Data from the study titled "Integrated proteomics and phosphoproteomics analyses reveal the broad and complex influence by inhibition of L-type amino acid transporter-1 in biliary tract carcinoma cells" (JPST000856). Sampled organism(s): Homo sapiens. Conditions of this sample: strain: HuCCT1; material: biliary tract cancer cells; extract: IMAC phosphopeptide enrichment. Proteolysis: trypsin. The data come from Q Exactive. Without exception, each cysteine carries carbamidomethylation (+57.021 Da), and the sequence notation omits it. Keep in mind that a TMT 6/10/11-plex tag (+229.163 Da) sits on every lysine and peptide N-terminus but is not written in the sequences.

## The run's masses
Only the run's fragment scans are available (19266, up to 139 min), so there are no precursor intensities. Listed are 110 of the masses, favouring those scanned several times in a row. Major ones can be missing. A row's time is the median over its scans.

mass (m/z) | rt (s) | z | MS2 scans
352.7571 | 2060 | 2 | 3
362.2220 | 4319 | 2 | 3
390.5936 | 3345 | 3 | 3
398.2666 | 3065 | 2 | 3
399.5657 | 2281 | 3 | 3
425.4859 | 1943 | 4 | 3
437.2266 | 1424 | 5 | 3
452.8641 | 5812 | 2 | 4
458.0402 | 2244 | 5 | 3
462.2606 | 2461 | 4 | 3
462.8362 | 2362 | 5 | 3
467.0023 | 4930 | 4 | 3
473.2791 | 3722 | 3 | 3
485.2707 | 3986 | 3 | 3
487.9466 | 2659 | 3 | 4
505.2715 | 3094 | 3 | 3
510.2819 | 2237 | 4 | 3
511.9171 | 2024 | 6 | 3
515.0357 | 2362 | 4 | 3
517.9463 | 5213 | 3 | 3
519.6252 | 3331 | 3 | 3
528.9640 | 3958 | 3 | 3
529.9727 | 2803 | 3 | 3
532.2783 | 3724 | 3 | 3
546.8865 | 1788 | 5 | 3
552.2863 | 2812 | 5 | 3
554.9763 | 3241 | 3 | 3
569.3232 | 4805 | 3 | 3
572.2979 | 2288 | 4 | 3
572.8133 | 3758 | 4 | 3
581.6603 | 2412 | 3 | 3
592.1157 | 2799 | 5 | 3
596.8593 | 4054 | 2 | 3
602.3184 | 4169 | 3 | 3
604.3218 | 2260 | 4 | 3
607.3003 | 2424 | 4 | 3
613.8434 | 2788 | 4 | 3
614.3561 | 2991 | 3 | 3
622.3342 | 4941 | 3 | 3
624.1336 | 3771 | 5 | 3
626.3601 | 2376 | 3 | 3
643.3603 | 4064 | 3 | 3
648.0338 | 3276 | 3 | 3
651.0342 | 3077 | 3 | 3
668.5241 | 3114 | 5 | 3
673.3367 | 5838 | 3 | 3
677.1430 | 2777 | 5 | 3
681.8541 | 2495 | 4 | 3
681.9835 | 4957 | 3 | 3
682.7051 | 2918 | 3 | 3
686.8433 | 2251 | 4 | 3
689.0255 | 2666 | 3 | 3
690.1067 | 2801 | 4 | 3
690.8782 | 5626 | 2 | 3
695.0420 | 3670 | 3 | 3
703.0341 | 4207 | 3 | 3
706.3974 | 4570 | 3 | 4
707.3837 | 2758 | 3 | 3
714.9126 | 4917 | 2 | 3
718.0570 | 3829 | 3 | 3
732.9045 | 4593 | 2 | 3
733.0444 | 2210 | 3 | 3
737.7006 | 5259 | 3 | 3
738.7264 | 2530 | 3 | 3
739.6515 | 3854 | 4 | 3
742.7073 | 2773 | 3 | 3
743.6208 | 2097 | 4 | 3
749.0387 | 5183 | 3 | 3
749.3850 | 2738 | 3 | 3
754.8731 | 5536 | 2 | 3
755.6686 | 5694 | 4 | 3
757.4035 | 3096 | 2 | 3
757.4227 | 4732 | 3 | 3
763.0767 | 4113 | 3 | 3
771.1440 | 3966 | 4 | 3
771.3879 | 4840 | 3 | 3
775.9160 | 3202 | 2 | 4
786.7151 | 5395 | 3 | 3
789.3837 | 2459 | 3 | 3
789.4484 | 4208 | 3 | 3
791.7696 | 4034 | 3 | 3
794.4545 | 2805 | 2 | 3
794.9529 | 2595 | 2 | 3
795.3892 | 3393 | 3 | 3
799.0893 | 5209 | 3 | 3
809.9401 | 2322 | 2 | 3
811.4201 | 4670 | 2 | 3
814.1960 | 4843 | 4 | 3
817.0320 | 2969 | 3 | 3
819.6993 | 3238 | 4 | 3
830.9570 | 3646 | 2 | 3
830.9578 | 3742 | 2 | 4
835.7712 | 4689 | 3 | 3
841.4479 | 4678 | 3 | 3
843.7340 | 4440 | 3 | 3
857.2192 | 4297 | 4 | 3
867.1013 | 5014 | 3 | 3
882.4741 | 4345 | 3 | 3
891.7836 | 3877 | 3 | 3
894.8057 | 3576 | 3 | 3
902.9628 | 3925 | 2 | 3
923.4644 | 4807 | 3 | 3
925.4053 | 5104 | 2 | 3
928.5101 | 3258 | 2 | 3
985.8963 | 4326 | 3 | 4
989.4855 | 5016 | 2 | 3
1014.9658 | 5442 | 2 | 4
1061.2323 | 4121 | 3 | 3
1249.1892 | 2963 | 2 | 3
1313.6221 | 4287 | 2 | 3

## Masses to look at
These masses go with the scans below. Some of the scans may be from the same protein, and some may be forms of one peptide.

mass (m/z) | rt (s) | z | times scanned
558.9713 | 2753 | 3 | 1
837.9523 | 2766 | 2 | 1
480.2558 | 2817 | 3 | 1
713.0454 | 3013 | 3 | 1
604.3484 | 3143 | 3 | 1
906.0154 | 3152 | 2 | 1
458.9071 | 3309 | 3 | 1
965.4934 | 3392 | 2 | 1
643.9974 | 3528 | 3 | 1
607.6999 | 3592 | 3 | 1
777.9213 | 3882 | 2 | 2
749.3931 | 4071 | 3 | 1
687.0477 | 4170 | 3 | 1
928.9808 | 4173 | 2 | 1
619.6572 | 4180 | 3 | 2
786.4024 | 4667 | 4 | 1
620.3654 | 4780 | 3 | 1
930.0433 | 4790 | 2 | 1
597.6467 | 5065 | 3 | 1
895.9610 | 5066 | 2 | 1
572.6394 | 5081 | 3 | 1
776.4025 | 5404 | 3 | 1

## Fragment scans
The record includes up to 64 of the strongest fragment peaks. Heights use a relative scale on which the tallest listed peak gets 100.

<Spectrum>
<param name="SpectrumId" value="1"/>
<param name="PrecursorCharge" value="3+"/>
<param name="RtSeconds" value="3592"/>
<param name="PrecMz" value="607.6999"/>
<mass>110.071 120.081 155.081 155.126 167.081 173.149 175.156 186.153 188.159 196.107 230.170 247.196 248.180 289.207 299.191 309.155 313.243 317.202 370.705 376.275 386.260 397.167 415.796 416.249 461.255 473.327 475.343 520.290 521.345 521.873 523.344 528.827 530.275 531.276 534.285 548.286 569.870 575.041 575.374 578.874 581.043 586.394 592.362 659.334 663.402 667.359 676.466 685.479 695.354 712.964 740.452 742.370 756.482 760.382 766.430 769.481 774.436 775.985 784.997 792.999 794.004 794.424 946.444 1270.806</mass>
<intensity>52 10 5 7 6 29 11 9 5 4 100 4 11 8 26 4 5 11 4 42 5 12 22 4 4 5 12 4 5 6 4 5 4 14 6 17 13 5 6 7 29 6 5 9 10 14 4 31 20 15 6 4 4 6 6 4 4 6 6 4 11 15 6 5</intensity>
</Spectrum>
Fragment ions:
  376.275 y1+ +K
  475.343 y2+ +V
  685.479 y4+ +PI
  521.873 y5++ +K
  586.394 y6++ +E
  712.964 y9++ +PGV
  397.167 b1+ +S[Phospho]
  575.041 prec-H3PO4+++
  230.170 whole tag
  575.374 prec-H3PO4+++ isotope
First choice: S[Phospho]PGVEKPIVK (very high, 99%)
From: Putative Polycomb group protein ASXL2 (ASXL2, Q76L83)

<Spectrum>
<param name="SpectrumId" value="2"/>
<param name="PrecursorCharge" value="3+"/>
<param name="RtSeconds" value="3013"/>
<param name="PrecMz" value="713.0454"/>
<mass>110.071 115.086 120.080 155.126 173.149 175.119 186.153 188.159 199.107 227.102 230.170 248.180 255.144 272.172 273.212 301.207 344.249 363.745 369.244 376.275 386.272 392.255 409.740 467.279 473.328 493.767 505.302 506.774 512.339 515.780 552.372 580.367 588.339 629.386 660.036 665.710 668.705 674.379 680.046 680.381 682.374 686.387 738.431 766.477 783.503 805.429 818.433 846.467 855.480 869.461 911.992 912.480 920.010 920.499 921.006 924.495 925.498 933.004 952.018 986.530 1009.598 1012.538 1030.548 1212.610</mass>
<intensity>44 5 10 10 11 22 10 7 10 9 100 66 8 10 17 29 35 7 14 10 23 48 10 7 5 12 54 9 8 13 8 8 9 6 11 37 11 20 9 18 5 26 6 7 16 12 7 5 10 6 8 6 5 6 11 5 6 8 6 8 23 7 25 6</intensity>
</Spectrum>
Fragment ions:
  175.119 y1+ +R
  272.172 y2+ +P
  363.745 y4++ +PK
  783.503 y5+ +G
  392.255 y5++
  1009.598 y7+ +PE
  505.302 y7++
  386.272 b1+ +R
  846.467 b5+
  255.144 y2-NH3+
  766.477 y5-NH3+
  682.374 b4-NH3+
  1030.548 b7-H3PO4+
  515.780 b7-H3PO4++
  680.381 prec-H3PO4+++
  512.339 internal GPK
  552.372 internal PKP
  738.431 internal PEGPK
  120.080 F immonium
  230.170 whole tag
First choice: RPESFTT[Phospho]PEGPKPR (high, 95%)
From: Histone RNA hairpin-binding protein (SLBP, Q14493)

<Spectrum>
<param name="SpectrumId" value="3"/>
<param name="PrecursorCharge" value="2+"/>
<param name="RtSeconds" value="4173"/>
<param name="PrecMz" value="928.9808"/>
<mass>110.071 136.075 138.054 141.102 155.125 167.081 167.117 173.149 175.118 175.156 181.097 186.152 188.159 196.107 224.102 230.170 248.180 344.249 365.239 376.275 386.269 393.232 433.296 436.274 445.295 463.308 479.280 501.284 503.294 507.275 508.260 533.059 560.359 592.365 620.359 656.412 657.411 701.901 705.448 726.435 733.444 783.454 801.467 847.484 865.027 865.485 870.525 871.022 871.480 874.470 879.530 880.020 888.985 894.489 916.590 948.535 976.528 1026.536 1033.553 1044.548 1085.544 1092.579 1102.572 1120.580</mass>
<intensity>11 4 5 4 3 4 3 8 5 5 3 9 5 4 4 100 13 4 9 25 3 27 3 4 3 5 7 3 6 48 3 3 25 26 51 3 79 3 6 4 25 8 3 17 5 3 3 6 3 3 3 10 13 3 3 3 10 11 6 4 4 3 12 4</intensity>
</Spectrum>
Fragment ions:
  376.275 y1+ +K
  463.308 y2+ +S
  560.359 y3+ +P
  657.411 y4+ +P
  393.232 b1+ +Y
  507.275 b2+ +N
  620.359 b3+ +L
  733.444 b4+ +I
  847.484 b5+ +N
  976.528 b6+ +E
  1033.553 b7+ +G
  445.295 y2-H2O+
  726.435 y5-H3PO4+
  783.454 y6-H3PO4+
  1026.536 y8-H3PO4+
  1102.572 b8-H3PO4+
  365.239 a1+
  479.280 a2+
  592.365 a3+
  705.448 a4+
  948.535 a6+
  136.075 Y immonium
  230.170 whole tag
First choice: YNLINEGS[Phospho]PPSK (very high, 99%)
From: Schlafen family member 13 (SLFN13, Q68D06)

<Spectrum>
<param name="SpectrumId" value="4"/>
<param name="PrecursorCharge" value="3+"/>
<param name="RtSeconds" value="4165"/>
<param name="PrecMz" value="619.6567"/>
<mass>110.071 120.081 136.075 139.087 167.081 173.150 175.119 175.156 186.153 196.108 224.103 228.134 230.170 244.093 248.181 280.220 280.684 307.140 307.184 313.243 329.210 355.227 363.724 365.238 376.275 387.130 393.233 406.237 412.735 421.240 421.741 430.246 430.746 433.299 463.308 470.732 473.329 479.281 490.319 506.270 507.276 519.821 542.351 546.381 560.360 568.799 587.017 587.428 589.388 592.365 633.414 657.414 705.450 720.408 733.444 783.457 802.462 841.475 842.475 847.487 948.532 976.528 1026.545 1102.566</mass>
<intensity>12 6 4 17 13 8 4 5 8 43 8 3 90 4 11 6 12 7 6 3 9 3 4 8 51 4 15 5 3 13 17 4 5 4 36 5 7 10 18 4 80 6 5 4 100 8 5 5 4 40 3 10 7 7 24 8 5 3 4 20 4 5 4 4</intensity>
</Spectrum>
The same neutral mass as scan 3, at another charge and at about the same time. The peaks in common include scan 3's b2+, b4+, b5+, b6+, y1+, y2+, y3+ and y4+.
Fragment ions:
  376.275 y1+ +K
  463.308 y2+ +S
  560.360 y3+ +P
  280.684 y3++
  657.414 y4+ +P
  329.210 y4++
  393.233 b1+ +Y
  507.276 b2+ +N
  733.444 b4+ +LI
  847.487 b5+ +N
  976.528 b6+ +E
  542.351 y3-H2O+
  363.724 y5-H3PO4++
  783.457 y6-H3PO4+
  1026.545 y8-H3PO4+
  1102.566 b8-H3PO4+
  365.238 a1+
  479.281 a2+
  592.365 a3+
  705.450 a4+
  948.532 a6+
  228.134 internal NL
  244.093 internal NE
  136.075 Y immonium
  230.170 whole tag
First choice: YNLINEGS[Phospho]PPSK (very high, 99%)
From: Schlafen family member 13 (SLFN13, Q68D06)

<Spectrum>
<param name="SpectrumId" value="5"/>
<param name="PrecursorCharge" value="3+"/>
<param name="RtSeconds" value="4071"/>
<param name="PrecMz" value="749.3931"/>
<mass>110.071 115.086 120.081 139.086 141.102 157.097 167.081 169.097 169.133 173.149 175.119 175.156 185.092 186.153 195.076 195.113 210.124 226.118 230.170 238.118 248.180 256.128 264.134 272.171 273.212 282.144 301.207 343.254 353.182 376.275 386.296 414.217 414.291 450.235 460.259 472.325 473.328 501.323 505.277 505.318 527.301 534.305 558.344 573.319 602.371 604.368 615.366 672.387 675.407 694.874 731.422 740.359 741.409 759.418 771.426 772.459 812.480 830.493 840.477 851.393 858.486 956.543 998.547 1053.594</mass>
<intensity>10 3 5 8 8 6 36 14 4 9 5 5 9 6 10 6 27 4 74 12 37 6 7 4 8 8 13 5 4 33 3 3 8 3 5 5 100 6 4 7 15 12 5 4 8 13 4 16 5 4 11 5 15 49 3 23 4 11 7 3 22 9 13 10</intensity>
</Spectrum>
Fragment ions:
  376.275 y1+ +K
  473.328 y2+ +P
  604.368 y3+ +M
  675.407 y4+ +A
  772.459 y5+ +P
  956.543 y7+ +PS
  1053.594 y8+ +P
  527.301 y8++
  301.207 b1+ +A
  414.291 b2+ +L
  501.323 b3+ +S
  558.344 b4+ +G
  615.366 b5+ +G
  672.387 b6+ +G
  759.418 b7+ +S
  858.486 b8+ +V
  741.409 b7-H2O+
  840.477 b8-H2O+
  998.547 b10-H3PO4+
  273.212 a1+
  386.296 a2+
  731.422 a7+
  830.493 a8+
  141.102 internal PA-CO
  157.097 internal PS-CO
  167.081 internal PS-H2O
  169.097 internal PA
  185.092 internal PS
  195.113 internal PP
  238.118 internal SPA-H2O
  256.128 internal SPA
  264.134 internal PPS-H2O
  282.144 internal PPS
  353.182 internal PSPA
  450.235 internal PPSPA
  230.170 whole tag
First choice: ALSGGGSVAS[Phospho]PPPSPAMPK (very high, 99%)
From: GRB10-interacting GYF protein 1 (GIGYF1, O75420)

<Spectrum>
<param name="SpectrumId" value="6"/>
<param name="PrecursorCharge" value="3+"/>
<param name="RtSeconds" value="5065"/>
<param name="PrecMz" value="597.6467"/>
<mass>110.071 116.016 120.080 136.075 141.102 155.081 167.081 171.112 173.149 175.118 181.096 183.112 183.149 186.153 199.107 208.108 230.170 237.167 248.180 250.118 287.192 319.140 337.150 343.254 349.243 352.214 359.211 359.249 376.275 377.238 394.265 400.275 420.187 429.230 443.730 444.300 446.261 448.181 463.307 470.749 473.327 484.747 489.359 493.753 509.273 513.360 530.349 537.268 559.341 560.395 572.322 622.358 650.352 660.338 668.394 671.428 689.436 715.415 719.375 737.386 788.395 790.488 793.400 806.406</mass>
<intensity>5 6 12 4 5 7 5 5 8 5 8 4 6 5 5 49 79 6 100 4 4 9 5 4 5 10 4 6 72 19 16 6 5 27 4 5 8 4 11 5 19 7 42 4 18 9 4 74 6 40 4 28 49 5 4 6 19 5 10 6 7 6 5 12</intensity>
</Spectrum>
Fragment ions:
  376.275 y1+ +K
  489.359 y2+ +L
  560.395 y3+ +A
  689.436 y4+ +E
  790.488 y5+ +T
  377.238 b1+ +F
  537.268 b2+ +C
  650.352 b3+ +L
  737.386 b4+ +S
  359.249 y1-NH3+
  671.428 y4-H2O+
  719.375 b4-H2O+
  806.406 b5-H3PO4+
  349.243 a1+
  509.273 a2+
  622.358 a3+
  171.112 internal PT-CO
  181.096 internal PT-H2O
  199.107 internal PT
  120.080 F immonium
  230.170 whole tag
First choice: FCLSS[Phospho]PTEALK (high, 95%)
From: Putative Polycomb group protein ASXL2 (ASXL2, Q76L83)

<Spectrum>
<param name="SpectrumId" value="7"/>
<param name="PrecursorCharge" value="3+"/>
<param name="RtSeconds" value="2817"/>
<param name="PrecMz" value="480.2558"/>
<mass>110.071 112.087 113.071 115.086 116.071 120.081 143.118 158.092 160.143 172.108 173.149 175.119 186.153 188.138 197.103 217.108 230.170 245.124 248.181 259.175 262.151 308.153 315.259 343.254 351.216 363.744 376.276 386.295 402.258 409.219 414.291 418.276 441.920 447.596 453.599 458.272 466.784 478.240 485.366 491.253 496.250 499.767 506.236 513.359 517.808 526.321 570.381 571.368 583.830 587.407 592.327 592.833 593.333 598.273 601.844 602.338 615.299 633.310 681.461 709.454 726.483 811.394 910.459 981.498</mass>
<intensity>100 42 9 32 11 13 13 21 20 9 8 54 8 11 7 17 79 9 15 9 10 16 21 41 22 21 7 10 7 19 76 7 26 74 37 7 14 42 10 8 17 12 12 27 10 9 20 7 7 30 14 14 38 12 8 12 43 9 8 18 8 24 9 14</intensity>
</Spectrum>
Fragment ions:
  175.119 y1+ +R
  262.151 y2+ +S
  409.219 y3+ +F
  343.254 b1+ +L
  414.291 b2+ +A
  513.359 b3+ +V
  570.381 b4+ +G
  726.483 b5+ +R
  363.744 b5++
  158.092 y1-NH3+
  245.124 y2-NH3+
  478.240 y4-H3PO4+
  615.299 y5-H3PO4+
  308.153 y5-H3PO4++
  499.767 y9-H3PO4++
  709.454 b5-NH3+
  466.784 b7-H3PO4++
  583.830 b9-H3PO4++
  315.259 a1+
  386.295 a2+
  485.366 a3+
  447.596 prec-H3PO4+++
  110.071 H immonium
  112.087 R-NH3 immonium
  120.081 F immonium
  230.170 whole tag
First choice: LAVGRHS[Phospho]FSR (very high, 99%)
From: Serine/threonine-protein kinase/endoribonuclease IRE1 (ERN1, O75460)

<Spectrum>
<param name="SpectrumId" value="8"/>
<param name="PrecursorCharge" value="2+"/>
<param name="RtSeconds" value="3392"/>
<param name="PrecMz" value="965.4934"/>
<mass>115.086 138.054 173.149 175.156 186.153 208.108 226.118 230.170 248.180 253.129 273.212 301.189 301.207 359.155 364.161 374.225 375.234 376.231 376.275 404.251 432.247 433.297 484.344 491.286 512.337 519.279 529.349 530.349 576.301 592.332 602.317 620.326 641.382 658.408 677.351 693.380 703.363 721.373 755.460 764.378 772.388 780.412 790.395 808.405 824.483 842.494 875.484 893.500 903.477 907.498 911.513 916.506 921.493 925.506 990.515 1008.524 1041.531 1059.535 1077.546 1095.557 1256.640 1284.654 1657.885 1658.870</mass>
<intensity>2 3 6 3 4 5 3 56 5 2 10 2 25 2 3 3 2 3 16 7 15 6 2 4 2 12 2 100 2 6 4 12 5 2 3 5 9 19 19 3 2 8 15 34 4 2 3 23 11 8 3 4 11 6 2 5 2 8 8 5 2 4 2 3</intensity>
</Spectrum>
Fragment ions:
  376.275 y1+ +K
  433.297 y2+ +G
  530.349 y3+ +P
  658.408 y4+ +Q
  755.460 y5+ +P
  301.207 b1+ +A
  432.247 b2+ +M
  519.279 b3+ +S
  620.326 b4+ +T
  721.373 b5+ +T
  808.405 b6+ +S
  921.493 b7+ +I
  1008.524 b8+ +S
  512.337 y3-H2O+
  641.382 y4-NH3+
  824.483 y6-H3PO4+
  911.513 y7-H3PO4+
  602.317 b4-H2O+
  703.363 b5-H2O+
  790.395 b6-H2O+
  903.477 b7-H2O+
  990.515 b8-H2O+
  1077.546 b9-H3PO4+
  273.212 a1+
  404.251 a2+
  491.286 a3+
  592.332 a4+
  693.380 a5+
  780.412 a6+
  893.500 a7+
  916.506 prec-H3PO4++
  226.118 internal PQ
  230.170 whole tag
First choice: AMSTTSISS[Phospho]PQPGK (high, 85%); or AMSTTSIS[Phospho]SPQPGK (very low, 15%)
The doubt is over which residue is modified.
From: Drebrin-like protein (DBNL, Q9UJU6)

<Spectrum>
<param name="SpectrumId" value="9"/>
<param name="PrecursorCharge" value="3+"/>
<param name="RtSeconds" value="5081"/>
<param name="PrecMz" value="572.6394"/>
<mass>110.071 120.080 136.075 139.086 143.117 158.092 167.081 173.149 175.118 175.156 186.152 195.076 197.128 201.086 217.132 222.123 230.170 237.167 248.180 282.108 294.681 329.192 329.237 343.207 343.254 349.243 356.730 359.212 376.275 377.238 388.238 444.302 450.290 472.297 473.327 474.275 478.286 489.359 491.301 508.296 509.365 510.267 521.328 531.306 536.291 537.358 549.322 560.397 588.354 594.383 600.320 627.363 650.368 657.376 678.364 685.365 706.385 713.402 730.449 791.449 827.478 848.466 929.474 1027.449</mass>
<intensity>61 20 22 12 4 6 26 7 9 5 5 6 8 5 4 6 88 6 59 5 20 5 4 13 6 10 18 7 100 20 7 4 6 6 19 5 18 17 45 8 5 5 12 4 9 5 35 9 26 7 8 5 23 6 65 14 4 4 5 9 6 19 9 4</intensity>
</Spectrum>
Fragment ions:
  376.275 y1+ +K
  491.301 y2+ +D
  588.354 y3+ +P
  294.681 y3++
  377.238 b1+ +F
  478.286 b2+ +T
  549.322 b3+ +A
  678.364 b4+ +E
  791.449 b5+ +L
  848.466 b6+ +G
  474.275 y2-NH3+
  657.376 y4-H3PO4+
  329.192 y4-H3PO4++
  827.478 y6-H3PO4+
  349.243 a1+
  450.290 a2+
  521.328 a3+
  650.368 a4+
  201.086 internal AE
  120.080 F immonium
  230.170 whole tag
First choice: FTAELGLS[Phospho]PDK (very high, 99%)
From: Hypermethylated in cancer 1 protein (HIC1, Q14526)

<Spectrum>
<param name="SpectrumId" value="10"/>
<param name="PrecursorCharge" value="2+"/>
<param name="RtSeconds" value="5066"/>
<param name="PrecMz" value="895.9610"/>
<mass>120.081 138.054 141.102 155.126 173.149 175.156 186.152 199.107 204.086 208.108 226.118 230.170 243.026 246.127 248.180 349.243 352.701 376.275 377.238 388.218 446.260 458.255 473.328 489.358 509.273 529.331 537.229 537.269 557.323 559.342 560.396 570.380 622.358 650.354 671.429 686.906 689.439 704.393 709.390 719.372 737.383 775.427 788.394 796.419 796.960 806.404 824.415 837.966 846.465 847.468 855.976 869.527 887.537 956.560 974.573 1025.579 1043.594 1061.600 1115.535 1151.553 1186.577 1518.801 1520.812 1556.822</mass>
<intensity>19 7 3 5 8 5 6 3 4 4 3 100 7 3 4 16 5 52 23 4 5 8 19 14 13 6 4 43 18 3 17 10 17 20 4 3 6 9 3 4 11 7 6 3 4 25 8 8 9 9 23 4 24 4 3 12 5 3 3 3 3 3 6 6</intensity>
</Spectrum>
The same neutral mass as scan 6, at another charge and at about the same time. Recurring here: that scan's b1+, b2+, b3+, b4+, y1+, y2+, y3+ and y4+.
Fragment ions:
  376.275 y1+ +K
  489.358 y2+ +L
  560.396 y3+ +A
  689.439 y4+ +E
  887.537 y6+ +PT
  377.238 b1+ +F
  537.269 b2+ +C
  650.354 b3+ +L
  737.383 b4+ +S
  671.429 y4-H2O+
  869.527 y6-H2O+
  956.560 y7-H3PO4+
  1043.594 y8-H3PO4+
  719.372 b4-H2O+
  806.404 b5-H3PO4+
  349.243 a1+
  509.273 a2+
  622.358 a3+
  709.390 a4+
  199.107 internal PT
  120.081 F immonium
  230.170 whole tag
First choice: FCLSS[Phospho]PTEALK (high, 95%)
From: Putative Polycomb group protein ASXL2 (ASXL2, Q76L83)

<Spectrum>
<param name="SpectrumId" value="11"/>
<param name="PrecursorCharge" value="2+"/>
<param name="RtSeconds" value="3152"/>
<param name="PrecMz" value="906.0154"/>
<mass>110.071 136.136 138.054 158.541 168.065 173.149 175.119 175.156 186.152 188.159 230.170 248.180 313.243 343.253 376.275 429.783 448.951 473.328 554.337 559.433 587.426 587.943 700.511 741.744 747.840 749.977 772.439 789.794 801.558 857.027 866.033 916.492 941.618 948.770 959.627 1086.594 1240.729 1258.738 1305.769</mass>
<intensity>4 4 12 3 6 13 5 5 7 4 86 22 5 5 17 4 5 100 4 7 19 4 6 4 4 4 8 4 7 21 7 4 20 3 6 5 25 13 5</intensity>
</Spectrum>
Fragment ions:
  376.275 y1+ +K
  473.328 y2+ +P
  772.439 y5+ +PSD
  587.426 b1+ +K
  700.511 b2+ +L
  801.558 b3+ +T
  941.618 b5-H3PO4+
  1240.729 b8-H3PO4+
  559.433 a1+
  857.027 prec-H3PO4++
  230.170 whole tag
First choice: KLTAS[Phospho]PSDPK (high, 90%); or KLTASPS[Phospho]DPK (very low, 5%)
The doubt is over which residue is modified.
From: Putative Polycomb group protein ASXL2 (ASXL2, Q76L83)

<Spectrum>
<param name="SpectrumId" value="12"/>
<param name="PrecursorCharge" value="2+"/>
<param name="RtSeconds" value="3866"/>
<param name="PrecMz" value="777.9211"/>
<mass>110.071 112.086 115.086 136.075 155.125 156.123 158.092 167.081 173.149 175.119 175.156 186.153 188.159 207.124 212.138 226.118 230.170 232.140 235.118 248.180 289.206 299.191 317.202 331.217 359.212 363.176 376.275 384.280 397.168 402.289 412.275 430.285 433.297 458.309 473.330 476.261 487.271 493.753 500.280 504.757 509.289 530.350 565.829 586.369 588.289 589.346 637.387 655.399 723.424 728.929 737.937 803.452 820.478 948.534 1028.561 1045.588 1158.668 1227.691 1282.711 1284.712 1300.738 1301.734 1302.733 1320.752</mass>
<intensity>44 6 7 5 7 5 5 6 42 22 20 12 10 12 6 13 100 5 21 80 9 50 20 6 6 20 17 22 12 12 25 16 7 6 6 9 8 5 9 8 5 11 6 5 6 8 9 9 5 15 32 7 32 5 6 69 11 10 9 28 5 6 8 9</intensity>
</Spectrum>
Fragment ions:
  376.275 y1+ +K
  433.297 y2+ +G
  820.478 y6+
  948.534 y7+ +Q
  1045.588 y8+ +P
  803.452 y6-NH3+
  1028.561 y8-NH3+
  412.275 b2-H3PO4+
  637.387 b4-H3PO4+
  728.929 prec-H3PO4++
  230.170 whole tag
First choice: VT[Phospho]PQSVNSGK (moderate, 70%); or another sequence or form (very low, 30%)
From: Protein MCM10 homolog (MCM10, Q7L590), if the peptide is right

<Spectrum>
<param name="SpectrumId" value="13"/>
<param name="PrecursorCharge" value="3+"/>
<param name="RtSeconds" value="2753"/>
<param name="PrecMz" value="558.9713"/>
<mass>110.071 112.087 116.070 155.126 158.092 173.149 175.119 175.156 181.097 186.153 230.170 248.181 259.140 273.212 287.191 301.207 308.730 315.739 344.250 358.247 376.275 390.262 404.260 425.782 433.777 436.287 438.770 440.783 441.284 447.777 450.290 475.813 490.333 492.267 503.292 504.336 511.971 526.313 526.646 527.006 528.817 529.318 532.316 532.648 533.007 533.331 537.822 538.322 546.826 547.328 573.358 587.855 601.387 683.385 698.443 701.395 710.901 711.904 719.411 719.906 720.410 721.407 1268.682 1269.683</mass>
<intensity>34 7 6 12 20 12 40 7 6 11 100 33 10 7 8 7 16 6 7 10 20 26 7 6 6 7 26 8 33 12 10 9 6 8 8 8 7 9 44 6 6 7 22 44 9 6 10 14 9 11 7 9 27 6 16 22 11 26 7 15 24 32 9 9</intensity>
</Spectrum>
Fragment ions:
  175.119 y1+ +R
  503.292 y4+ +VQT
  701.395 y6+ +PT
  287.191 b1+ +G
  404.260 b3++ +KY
  158.092 y1-NH3+
  259.140 y2-NH3+
  683.385 y6-H2O+
  438.770 b4-H3PO4++
  537.822 b6-H3PO4++
  526.313 prec-H3PO4+++
  112.087 R-NH3 immonium
  230.170 whole tag
  538.322 b6-H3PO4++ isotope
First choice: GKYS[Phospho]PTVQTR (very high, 98%)
From: Periplakin (PPL, O60437)

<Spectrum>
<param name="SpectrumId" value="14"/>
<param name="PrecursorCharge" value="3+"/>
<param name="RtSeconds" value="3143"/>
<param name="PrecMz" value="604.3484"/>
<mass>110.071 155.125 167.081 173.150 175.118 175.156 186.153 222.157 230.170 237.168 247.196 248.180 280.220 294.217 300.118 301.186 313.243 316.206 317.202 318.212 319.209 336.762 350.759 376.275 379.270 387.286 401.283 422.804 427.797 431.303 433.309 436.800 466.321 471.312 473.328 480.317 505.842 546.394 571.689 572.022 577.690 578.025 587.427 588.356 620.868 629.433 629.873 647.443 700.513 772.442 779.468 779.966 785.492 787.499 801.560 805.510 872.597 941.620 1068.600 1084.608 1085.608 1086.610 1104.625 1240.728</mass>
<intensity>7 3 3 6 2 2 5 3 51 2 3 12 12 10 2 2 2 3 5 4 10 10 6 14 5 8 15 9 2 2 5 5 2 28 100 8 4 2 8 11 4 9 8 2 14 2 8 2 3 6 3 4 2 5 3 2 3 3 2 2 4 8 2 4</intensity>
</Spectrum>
Same neutral mass as scan 11, in a different charge state and at about the same time. Recurring here: scan 11's b1+, b2+, b3+, y1+, y2+ and y5+.
Fragment ions:
  376.275 y1+ +K
  473.328 y2+ +P
  237.168 y2++
  588.356 y3+ +D
  772.442 y5+ +PS
  587.427 b1+ +K
  294.217 b1++
  700.513 b2+ +L
  350.759 b2++
  801.560 b3+ +T
  401.283 b3++
  872.597 b4+ +A
  436.800 b4++
  427.797 b4-H2O++
  941.620 b5-H3PO4+
  471.312 b5-H3PO4++
  1240.728 b8-H3PO4+
  620.868 b8-H3PO4++
  571.689 prec-H3PO4+++
  300.118 internal PSD
  230.170 whole tag
  572.022 prec-H3PO4+++ isotope
First choice: KLTAS[Phospho]PSDPK (very high, 99%)
From: Putative Polycomb group protein ASXL2 (ASXL2, Q76L83)

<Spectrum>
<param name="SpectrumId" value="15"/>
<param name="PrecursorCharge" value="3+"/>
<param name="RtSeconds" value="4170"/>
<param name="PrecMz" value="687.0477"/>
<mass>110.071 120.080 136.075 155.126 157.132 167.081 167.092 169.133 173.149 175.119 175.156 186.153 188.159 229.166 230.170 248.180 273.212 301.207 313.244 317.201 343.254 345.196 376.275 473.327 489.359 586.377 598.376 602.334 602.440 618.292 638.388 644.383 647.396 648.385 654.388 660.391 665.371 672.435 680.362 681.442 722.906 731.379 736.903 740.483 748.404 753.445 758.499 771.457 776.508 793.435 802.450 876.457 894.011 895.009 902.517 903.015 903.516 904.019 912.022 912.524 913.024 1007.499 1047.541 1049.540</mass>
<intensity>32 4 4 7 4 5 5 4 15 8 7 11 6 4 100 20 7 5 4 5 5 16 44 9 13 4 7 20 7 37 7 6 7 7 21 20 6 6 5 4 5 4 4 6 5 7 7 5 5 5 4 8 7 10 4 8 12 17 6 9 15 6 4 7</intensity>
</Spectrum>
Fragment ions:
  376.275 y1+ +K
  489.359 y2+ +L
  602.440 y3+ +L
  345.196 b1+ +D
  618.292 b4+ +TGD
  731.379 b5+ +L
  602.334 b7++ +KD
  758.499 y5-H3PO4+
  672.435 y8-H3PO4++
  680.362 b9-H3PO4++
  736.903 b10-H3PO4++
  317.201 a1+
  654.388 prec-H3PO4+++
  586.377 internal DLK
  230.170 whole tag
First choice: DTGDLKDSS[Phospho]LLK (low, 55%); or DTGDLKDS[Phospho]SLLK (low, 45%)
The doubt is over which residue is modified.
From: La-related protein 7 (LARP7, Q4G0J3)

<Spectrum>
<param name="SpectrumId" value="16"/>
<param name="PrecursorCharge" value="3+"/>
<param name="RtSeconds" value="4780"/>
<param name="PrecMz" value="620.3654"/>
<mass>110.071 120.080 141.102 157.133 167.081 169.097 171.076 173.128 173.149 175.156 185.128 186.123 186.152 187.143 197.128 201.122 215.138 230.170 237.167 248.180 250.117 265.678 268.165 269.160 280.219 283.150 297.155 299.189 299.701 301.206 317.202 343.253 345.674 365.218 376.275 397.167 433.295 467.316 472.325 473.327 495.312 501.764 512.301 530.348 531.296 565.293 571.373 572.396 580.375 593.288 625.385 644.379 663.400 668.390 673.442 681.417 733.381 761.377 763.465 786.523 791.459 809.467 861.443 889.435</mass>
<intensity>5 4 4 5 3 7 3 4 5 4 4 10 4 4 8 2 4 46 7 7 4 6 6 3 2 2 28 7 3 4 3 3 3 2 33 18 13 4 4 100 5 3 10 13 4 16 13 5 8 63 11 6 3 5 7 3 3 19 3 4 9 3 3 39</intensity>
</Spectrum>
Fragment ions:
  376.275 y1+ +K
  473.327 y2+ +P
  237.167 y2++
  572.396 y3+ +V
  673.442 y4+ +T
  786.523 y5+ +I
  397.167 b1+ +S[Phospho]
  593.288 b3+ +PV
  761.377 b5+ +PA
  889.435 b6+ +Q
  625.385 y10-NH3++
  495.312 b3-H3PO4+
  663.400 b5-H3PO4+
  791.459 b6-H3PO4+
  565.293 a3+
  733.381 a5+
  861.443 a6+
  141.102 internal PA-CO
  157.133 internal IA-CO
  169.097 internal PA
  173.128 internal TV-CO
  185.128 internal IA
  187.143 internal IT-CO
  197.128 internal PV
  201.122 internal TV
  215.138 internal IT
  268.165 internal VPA
  297.155 internal PAQ
  365.218 internal PVPA
  230.170 whole tag
First choice: S[Phospho]PVPAQIAITVPK (very high, 99%)
From: Eukaryotic translation initiation factor 4 gamma 3 (EIF4G3, O43432)

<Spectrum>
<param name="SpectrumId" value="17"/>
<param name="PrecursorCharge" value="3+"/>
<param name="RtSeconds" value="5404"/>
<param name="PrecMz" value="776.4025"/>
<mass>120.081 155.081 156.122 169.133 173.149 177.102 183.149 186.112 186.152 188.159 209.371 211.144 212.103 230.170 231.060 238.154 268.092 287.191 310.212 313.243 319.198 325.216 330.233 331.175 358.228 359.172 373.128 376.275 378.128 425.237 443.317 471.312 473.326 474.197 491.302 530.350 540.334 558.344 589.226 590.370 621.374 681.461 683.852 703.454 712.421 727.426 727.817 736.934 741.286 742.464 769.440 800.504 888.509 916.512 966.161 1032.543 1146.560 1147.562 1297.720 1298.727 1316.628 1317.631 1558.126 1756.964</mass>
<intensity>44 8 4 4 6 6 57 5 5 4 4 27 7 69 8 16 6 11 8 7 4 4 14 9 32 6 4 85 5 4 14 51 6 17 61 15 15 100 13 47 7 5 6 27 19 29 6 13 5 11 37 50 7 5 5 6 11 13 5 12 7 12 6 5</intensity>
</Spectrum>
Fragment ions:
  376.275 y1+ +K
  491.302 y2+ +D
  590.370 y3+ +V
  703.454 y4+ +L
  800.504 y5+ +P
  287.191 b1+ +G
  358.228 b2+ +A
  471.312 b3+ +L
  558.344 b4+ +S
  712.421 b6+ +PG
  769.440 b7+ +G
  916.512 b8+ +F
  1146.560 b10+ +DD
  540.334 b4-H2O+
  1316.628 b12-H3PO4+
  330.233 a2+
  443.317 a3+
  530.350 a4+
  888.509 a8+
  155.081 internal PG
  183.149 internal LP-CO
  211.144 internal LP
  212.103 internal PGG
  231.060 internal DD
  310.212 internal PLV
  359.172 internal PGGF
  378.128 internal FDD
  425.237 internal PLVD
  474.197 internal PGGFD
  589.226 internal PGGFDD
  120.081 F immonium
  230.170 whole tag
  1147.562 b10+ isotope
First choice: GALSPGGFDDS[Phospho]TLPLVDK (moderate, 65%); or GALSPGGFDDST[Phospho]LPLVDK (very low, 35%)
The doubt is over which residue is modified.
From: Splicing regulator ARVCF (ARVCF, O00192)

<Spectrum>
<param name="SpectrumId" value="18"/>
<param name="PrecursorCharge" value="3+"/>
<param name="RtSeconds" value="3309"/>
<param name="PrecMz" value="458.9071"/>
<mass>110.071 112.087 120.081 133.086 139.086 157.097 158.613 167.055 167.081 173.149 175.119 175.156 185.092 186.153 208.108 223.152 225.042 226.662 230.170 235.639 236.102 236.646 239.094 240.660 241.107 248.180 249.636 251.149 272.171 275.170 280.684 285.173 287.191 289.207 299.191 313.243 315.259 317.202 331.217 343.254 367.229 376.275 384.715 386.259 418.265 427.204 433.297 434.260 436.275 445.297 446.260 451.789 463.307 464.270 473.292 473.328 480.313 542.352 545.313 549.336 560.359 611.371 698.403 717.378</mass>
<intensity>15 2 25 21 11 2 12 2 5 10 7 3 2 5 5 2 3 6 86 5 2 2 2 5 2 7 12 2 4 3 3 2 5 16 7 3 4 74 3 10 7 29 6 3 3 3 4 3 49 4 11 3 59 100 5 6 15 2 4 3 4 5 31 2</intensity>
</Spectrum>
Fragment ions:
  376.275 y1+ +K
  463.307 y2+ +S
  560.359 y3+ +P
  280.684 y3++
  317.202 b1+ +S
  464.270 b2+ +F
  445.297 y2-H2O+
  223.152 y2-H2O++
  542.352 y3-H2O+
  272.171 y3-NH3++
  446.260 b2-H2O+
  717.378 b5-H3PO4+
  289.207 a1+
  436.275 a2+
  157.097 internal PS-CO
  167.081 internal PS-H2O
  185.092 internal PS
  120.081 F immonium
  230.170 whole tag
First choice: SFPSS[Phospho]PSK (moderate, 80%); or SFPS[Phospho]SPSK (very low, 20%)
The doubt is over which residue is modified.
From: Histone-lysine N-methyltransferase EHMT2 (EHMT2, Q96KQ7)

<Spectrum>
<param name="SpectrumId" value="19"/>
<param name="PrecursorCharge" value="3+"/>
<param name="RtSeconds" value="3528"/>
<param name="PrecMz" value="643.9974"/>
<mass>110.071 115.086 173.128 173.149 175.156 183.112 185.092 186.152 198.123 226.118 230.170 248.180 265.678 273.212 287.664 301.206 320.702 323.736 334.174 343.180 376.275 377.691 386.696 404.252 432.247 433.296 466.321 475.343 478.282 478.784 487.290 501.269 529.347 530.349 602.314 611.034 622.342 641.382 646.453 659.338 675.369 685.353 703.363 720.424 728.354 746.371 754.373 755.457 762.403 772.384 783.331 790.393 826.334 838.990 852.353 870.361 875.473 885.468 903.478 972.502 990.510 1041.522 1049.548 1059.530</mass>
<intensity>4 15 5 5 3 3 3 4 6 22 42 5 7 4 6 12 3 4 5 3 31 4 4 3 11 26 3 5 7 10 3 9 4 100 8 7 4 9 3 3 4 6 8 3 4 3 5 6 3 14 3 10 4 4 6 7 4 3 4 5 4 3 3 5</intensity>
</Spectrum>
Same neutral mass as scan 8, at another charge, but 2 min later. A modification may sit on another residue here, which would move the fragments between the two sites. Recurring here: scan 8's b1+, b2+, y1+, y2+, y3+ and y5+.
Fragment ions:
  376.275 y1+ +K
  433.296 y2+ +G
  530.349 y3+ +P
  265.678 y3++
  755.457 y5+ +PQ
  301.206 b1+ +A
  432.247 b2+ +M
  641.382 y4-NH3+
  501.269 b3-H3PO4+
  602.314 b4-H3PO4+
  703.363 b5-H3PO4+
  783.331 b5-H2O+
  790.393 b6-H3PO4+
  870.361 b6-H2O+
  903.478 b7-H3PO4+
  990.510 b8-H3PO4+
  273.212 a1+
  404.252 a2+
  185.092 internal SP
  198.123 internal PQ-CO
  226.118 internal PQ
  230.170 whole tag
First choice: AMS[Phospho]TTSISSPQPGK (high, 85%); or AMST[Phospho]TSISSPQPGK (very low, 10%)
The doubt is over which residue is modified.
From: Drebrin-like protein (DBNL, Q9UJU6)

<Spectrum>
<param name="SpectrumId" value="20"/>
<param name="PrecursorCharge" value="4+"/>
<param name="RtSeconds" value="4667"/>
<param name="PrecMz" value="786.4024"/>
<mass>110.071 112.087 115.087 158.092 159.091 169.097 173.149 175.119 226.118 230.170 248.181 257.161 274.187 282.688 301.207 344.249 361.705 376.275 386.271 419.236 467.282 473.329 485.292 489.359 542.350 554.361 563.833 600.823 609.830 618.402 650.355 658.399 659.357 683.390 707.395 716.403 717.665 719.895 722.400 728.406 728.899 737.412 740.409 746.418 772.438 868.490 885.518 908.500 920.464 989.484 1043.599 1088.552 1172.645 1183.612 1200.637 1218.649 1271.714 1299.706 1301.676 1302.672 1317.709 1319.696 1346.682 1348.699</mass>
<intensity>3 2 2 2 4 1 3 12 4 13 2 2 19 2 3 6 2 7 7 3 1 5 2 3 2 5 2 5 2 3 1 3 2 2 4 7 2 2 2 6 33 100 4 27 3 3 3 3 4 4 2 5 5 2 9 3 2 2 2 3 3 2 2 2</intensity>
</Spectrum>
Fragment ions:
  376.275 y1+ +K
  489.359 y2+ +L
  618.402 y3+ +E
  301.207 b1+ +A
  485.292 b3+ +PS
  683.390 b5+ +PT
  740.409 b6+ +G
  908.500 b8+ +PA
  1043.599 y8-H2O+
  467.282 b3-H2O+
  722.400 b6-H2O+
  110.071 H immonium
  230.170 whole tag
First choice: APSPTGPALISGAS[Phospho]PVHCAADGTVELK isolated at M+1 (very low, 35%); or APSPTGPALISGASPVHCAADGT[Phospho]VELK isolated at M+1 (very low, 35%); or APSPTGPALIS[Phospho]GASPVHCAADGTVELK isolated at M+1 (very low, 15%)
The doubt is over which residue is modified.
From: Putative Polycomb group protein ASXL2 (ASXL2, Q76L83)

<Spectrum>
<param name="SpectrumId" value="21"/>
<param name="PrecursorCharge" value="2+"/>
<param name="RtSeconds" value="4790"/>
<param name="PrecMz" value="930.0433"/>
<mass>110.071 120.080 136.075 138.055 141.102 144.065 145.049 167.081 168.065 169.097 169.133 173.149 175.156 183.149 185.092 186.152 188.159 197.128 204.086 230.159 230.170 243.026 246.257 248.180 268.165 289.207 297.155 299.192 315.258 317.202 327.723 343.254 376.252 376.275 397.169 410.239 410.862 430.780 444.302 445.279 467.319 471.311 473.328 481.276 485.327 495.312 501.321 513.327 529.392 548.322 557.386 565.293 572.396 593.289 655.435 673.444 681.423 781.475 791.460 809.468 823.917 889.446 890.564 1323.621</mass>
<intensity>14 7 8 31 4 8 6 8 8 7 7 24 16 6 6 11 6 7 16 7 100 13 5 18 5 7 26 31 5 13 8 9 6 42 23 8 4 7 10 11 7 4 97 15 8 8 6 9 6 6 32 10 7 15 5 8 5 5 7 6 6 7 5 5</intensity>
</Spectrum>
Same neutral mass as scan 16, at another charge and at about the same time. Recurring here: scan 16's b1+, b3+, y1+, y2+, y3+ and y4+.
Fragment ions:
  376.275 y1+ +K
  473.328 y2+ +P
  572.396 y3+ +V
  673.444 y4+ +T
  397.169 b1+ +S[Phospho]
  593.289 b3+ +PV
  655.435 y4-H2O+
  495.312 b3-H3PO4+
  791.460 b6-H3PO4+
  565.293 a3+
  268.165 internal VPA
  297.155 internal PAQ
  410.239 internal PAQI
  481.276 internal PAQIA
  230.170 whole tag
First choice: S[Phospho]PVPAQIAITVPK (very high, 99%)
From: Eukaryotic translation initiation factor 4 gamma 3 (EIF4G3, O43432)

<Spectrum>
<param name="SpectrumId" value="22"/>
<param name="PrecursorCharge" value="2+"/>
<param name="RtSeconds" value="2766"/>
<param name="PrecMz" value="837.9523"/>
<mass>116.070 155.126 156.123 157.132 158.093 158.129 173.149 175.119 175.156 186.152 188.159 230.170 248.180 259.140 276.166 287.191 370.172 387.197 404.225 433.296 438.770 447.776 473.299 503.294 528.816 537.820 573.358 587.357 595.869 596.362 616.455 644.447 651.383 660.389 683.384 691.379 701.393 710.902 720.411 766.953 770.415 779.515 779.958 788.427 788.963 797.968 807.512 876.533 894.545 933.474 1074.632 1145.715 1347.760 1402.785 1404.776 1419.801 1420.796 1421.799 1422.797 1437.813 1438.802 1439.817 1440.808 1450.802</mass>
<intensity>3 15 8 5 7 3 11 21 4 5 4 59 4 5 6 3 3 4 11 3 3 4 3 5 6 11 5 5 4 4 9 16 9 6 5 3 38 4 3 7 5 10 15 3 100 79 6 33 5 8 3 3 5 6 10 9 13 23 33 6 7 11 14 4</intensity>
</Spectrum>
The same neutral mass as scan 13, at another charge and at about the same time. The peaks in common include scan 13's b1+, y1+, y4+ and y6+.
Fragment ions:
  175.119 y1+ +R
  276.166 y2+ +T
  404.225 y3+ +Q
  503.294 y4+ +V
  701.393 y6+ +PT
  287.191 b1+ +G
  644.447 b2+ +K
  807.512 b3+ +Y
  158.093 y1-NH3+
  259.140 y2-NH3+
  387.197 y3-NH3+
  683.384 y6-H2O+
  770.415 y7-H3PO4+
  933.474 y8-H3PO4+
  876.533 b4-H3PO4+
  1074.632 b6-H3PO4+
  537.820 b6-H3PO4++
  587.357 b7-H3PO4++
  651.383 b8-H3PO4++
  616.455 a2+
  779.515 a3+
  788.963 prec-H3PO4++
  230.170 whole tag
First choice: GKYS[Phospho]PTVQTR (high, 95%)
From: Periplakin (PPL, O60437)

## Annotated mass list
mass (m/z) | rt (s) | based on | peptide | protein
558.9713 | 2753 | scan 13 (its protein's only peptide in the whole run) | GKYS[Phospho]PTVQTR | PPL (rests on one peptide)
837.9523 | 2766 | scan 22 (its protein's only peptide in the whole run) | GKYS[Phospho]PTVQTR | PPL (rests on one peptide)
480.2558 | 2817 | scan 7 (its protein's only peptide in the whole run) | LAVGRHS[Phospho]FSR | ERN1 (rests on one peptide)
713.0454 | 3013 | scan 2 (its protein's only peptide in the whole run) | RPESFTT[Phospho]PEGPKPR | SLBP (rests on one peptide)
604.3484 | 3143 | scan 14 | KLTAS[Phospho]PSDPK | ASXL2
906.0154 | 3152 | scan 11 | KLTAS[Phospho]PSDPK (site uncertain) | ASXL2
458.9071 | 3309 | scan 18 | SFPSS[Phospho]PSK (site uncertain) | EHMT2
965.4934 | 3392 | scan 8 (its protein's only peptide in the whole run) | AMSTTSISS[Phospho]PQPGK (site uncertain) | DBNL (rests on one peptide)
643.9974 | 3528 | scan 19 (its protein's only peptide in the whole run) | AMS[Phospho]TTSISSPQPGK (site uncertain) | DBNL (rests on one peptide)
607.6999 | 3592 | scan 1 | S[Phospho]PGVEKPIVK | ASXL2
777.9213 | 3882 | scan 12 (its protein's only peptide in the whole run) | VT[Phospho]PQSVNSGK (uncertain) | MCM10, if the peptide is right (rests on one peptide)
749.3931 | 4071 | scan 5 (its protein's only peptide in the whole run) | ALSGGGSVAS[Phospho]PPPSPAMPK | GIGYF1 (rests on one peptide)
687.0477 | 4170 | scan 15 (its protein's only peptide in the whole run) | DTGDLKDSS[Phospho]LLK (site uncertain) | LARP7 (rests on one peptide)
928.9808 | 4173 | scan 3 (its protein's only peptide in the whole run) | YNLINEGS[Phospho]PPSK | SLFN13 (rests on one peptide)
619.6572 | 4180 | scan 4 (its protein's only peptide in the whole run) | YNLINEGS[Phospho]PPSK | SLFN13 (rests on one peptide)
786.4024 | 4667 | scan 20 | APSPTGPALISGAS[Phospho]PVHCAADGTVELK isolated at M+1 (site uncertain) | ASXL2
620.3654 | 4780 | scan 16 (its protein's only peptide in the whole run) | S[Phospho]PVPAQIAITVPK | EIF4G3 (rests on one peptide)
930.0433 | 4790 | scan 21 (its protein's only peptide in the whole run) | S[Phospho]PVPAQIAITVPK | EIF4G3 (rests on one peptide)
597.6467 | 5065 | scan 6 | FCLSS[Phospho]PTEALK | ASXL2
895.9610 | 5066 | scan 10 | FCLSS[Phospho]PTEALK | ASXL2
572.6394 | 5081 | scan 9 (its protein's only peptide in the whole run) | FTAELGLS[Phospho]PDK | HIC1 (rests on one peptide)
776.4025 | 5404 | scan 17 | GALSPGGFDDS[Phospho]TLPLVDK (site uncertain) | ARVCF

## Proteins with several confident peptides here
- Scans 1, 6, 10, 11, 14 and 20: 4 peptides of Putative Polycomb group protein ASXL2 (ASXL2, Q76L83). These scans cover residues 391-400, 530-539, 832-858 and 1150-1160 of its 1435 residues.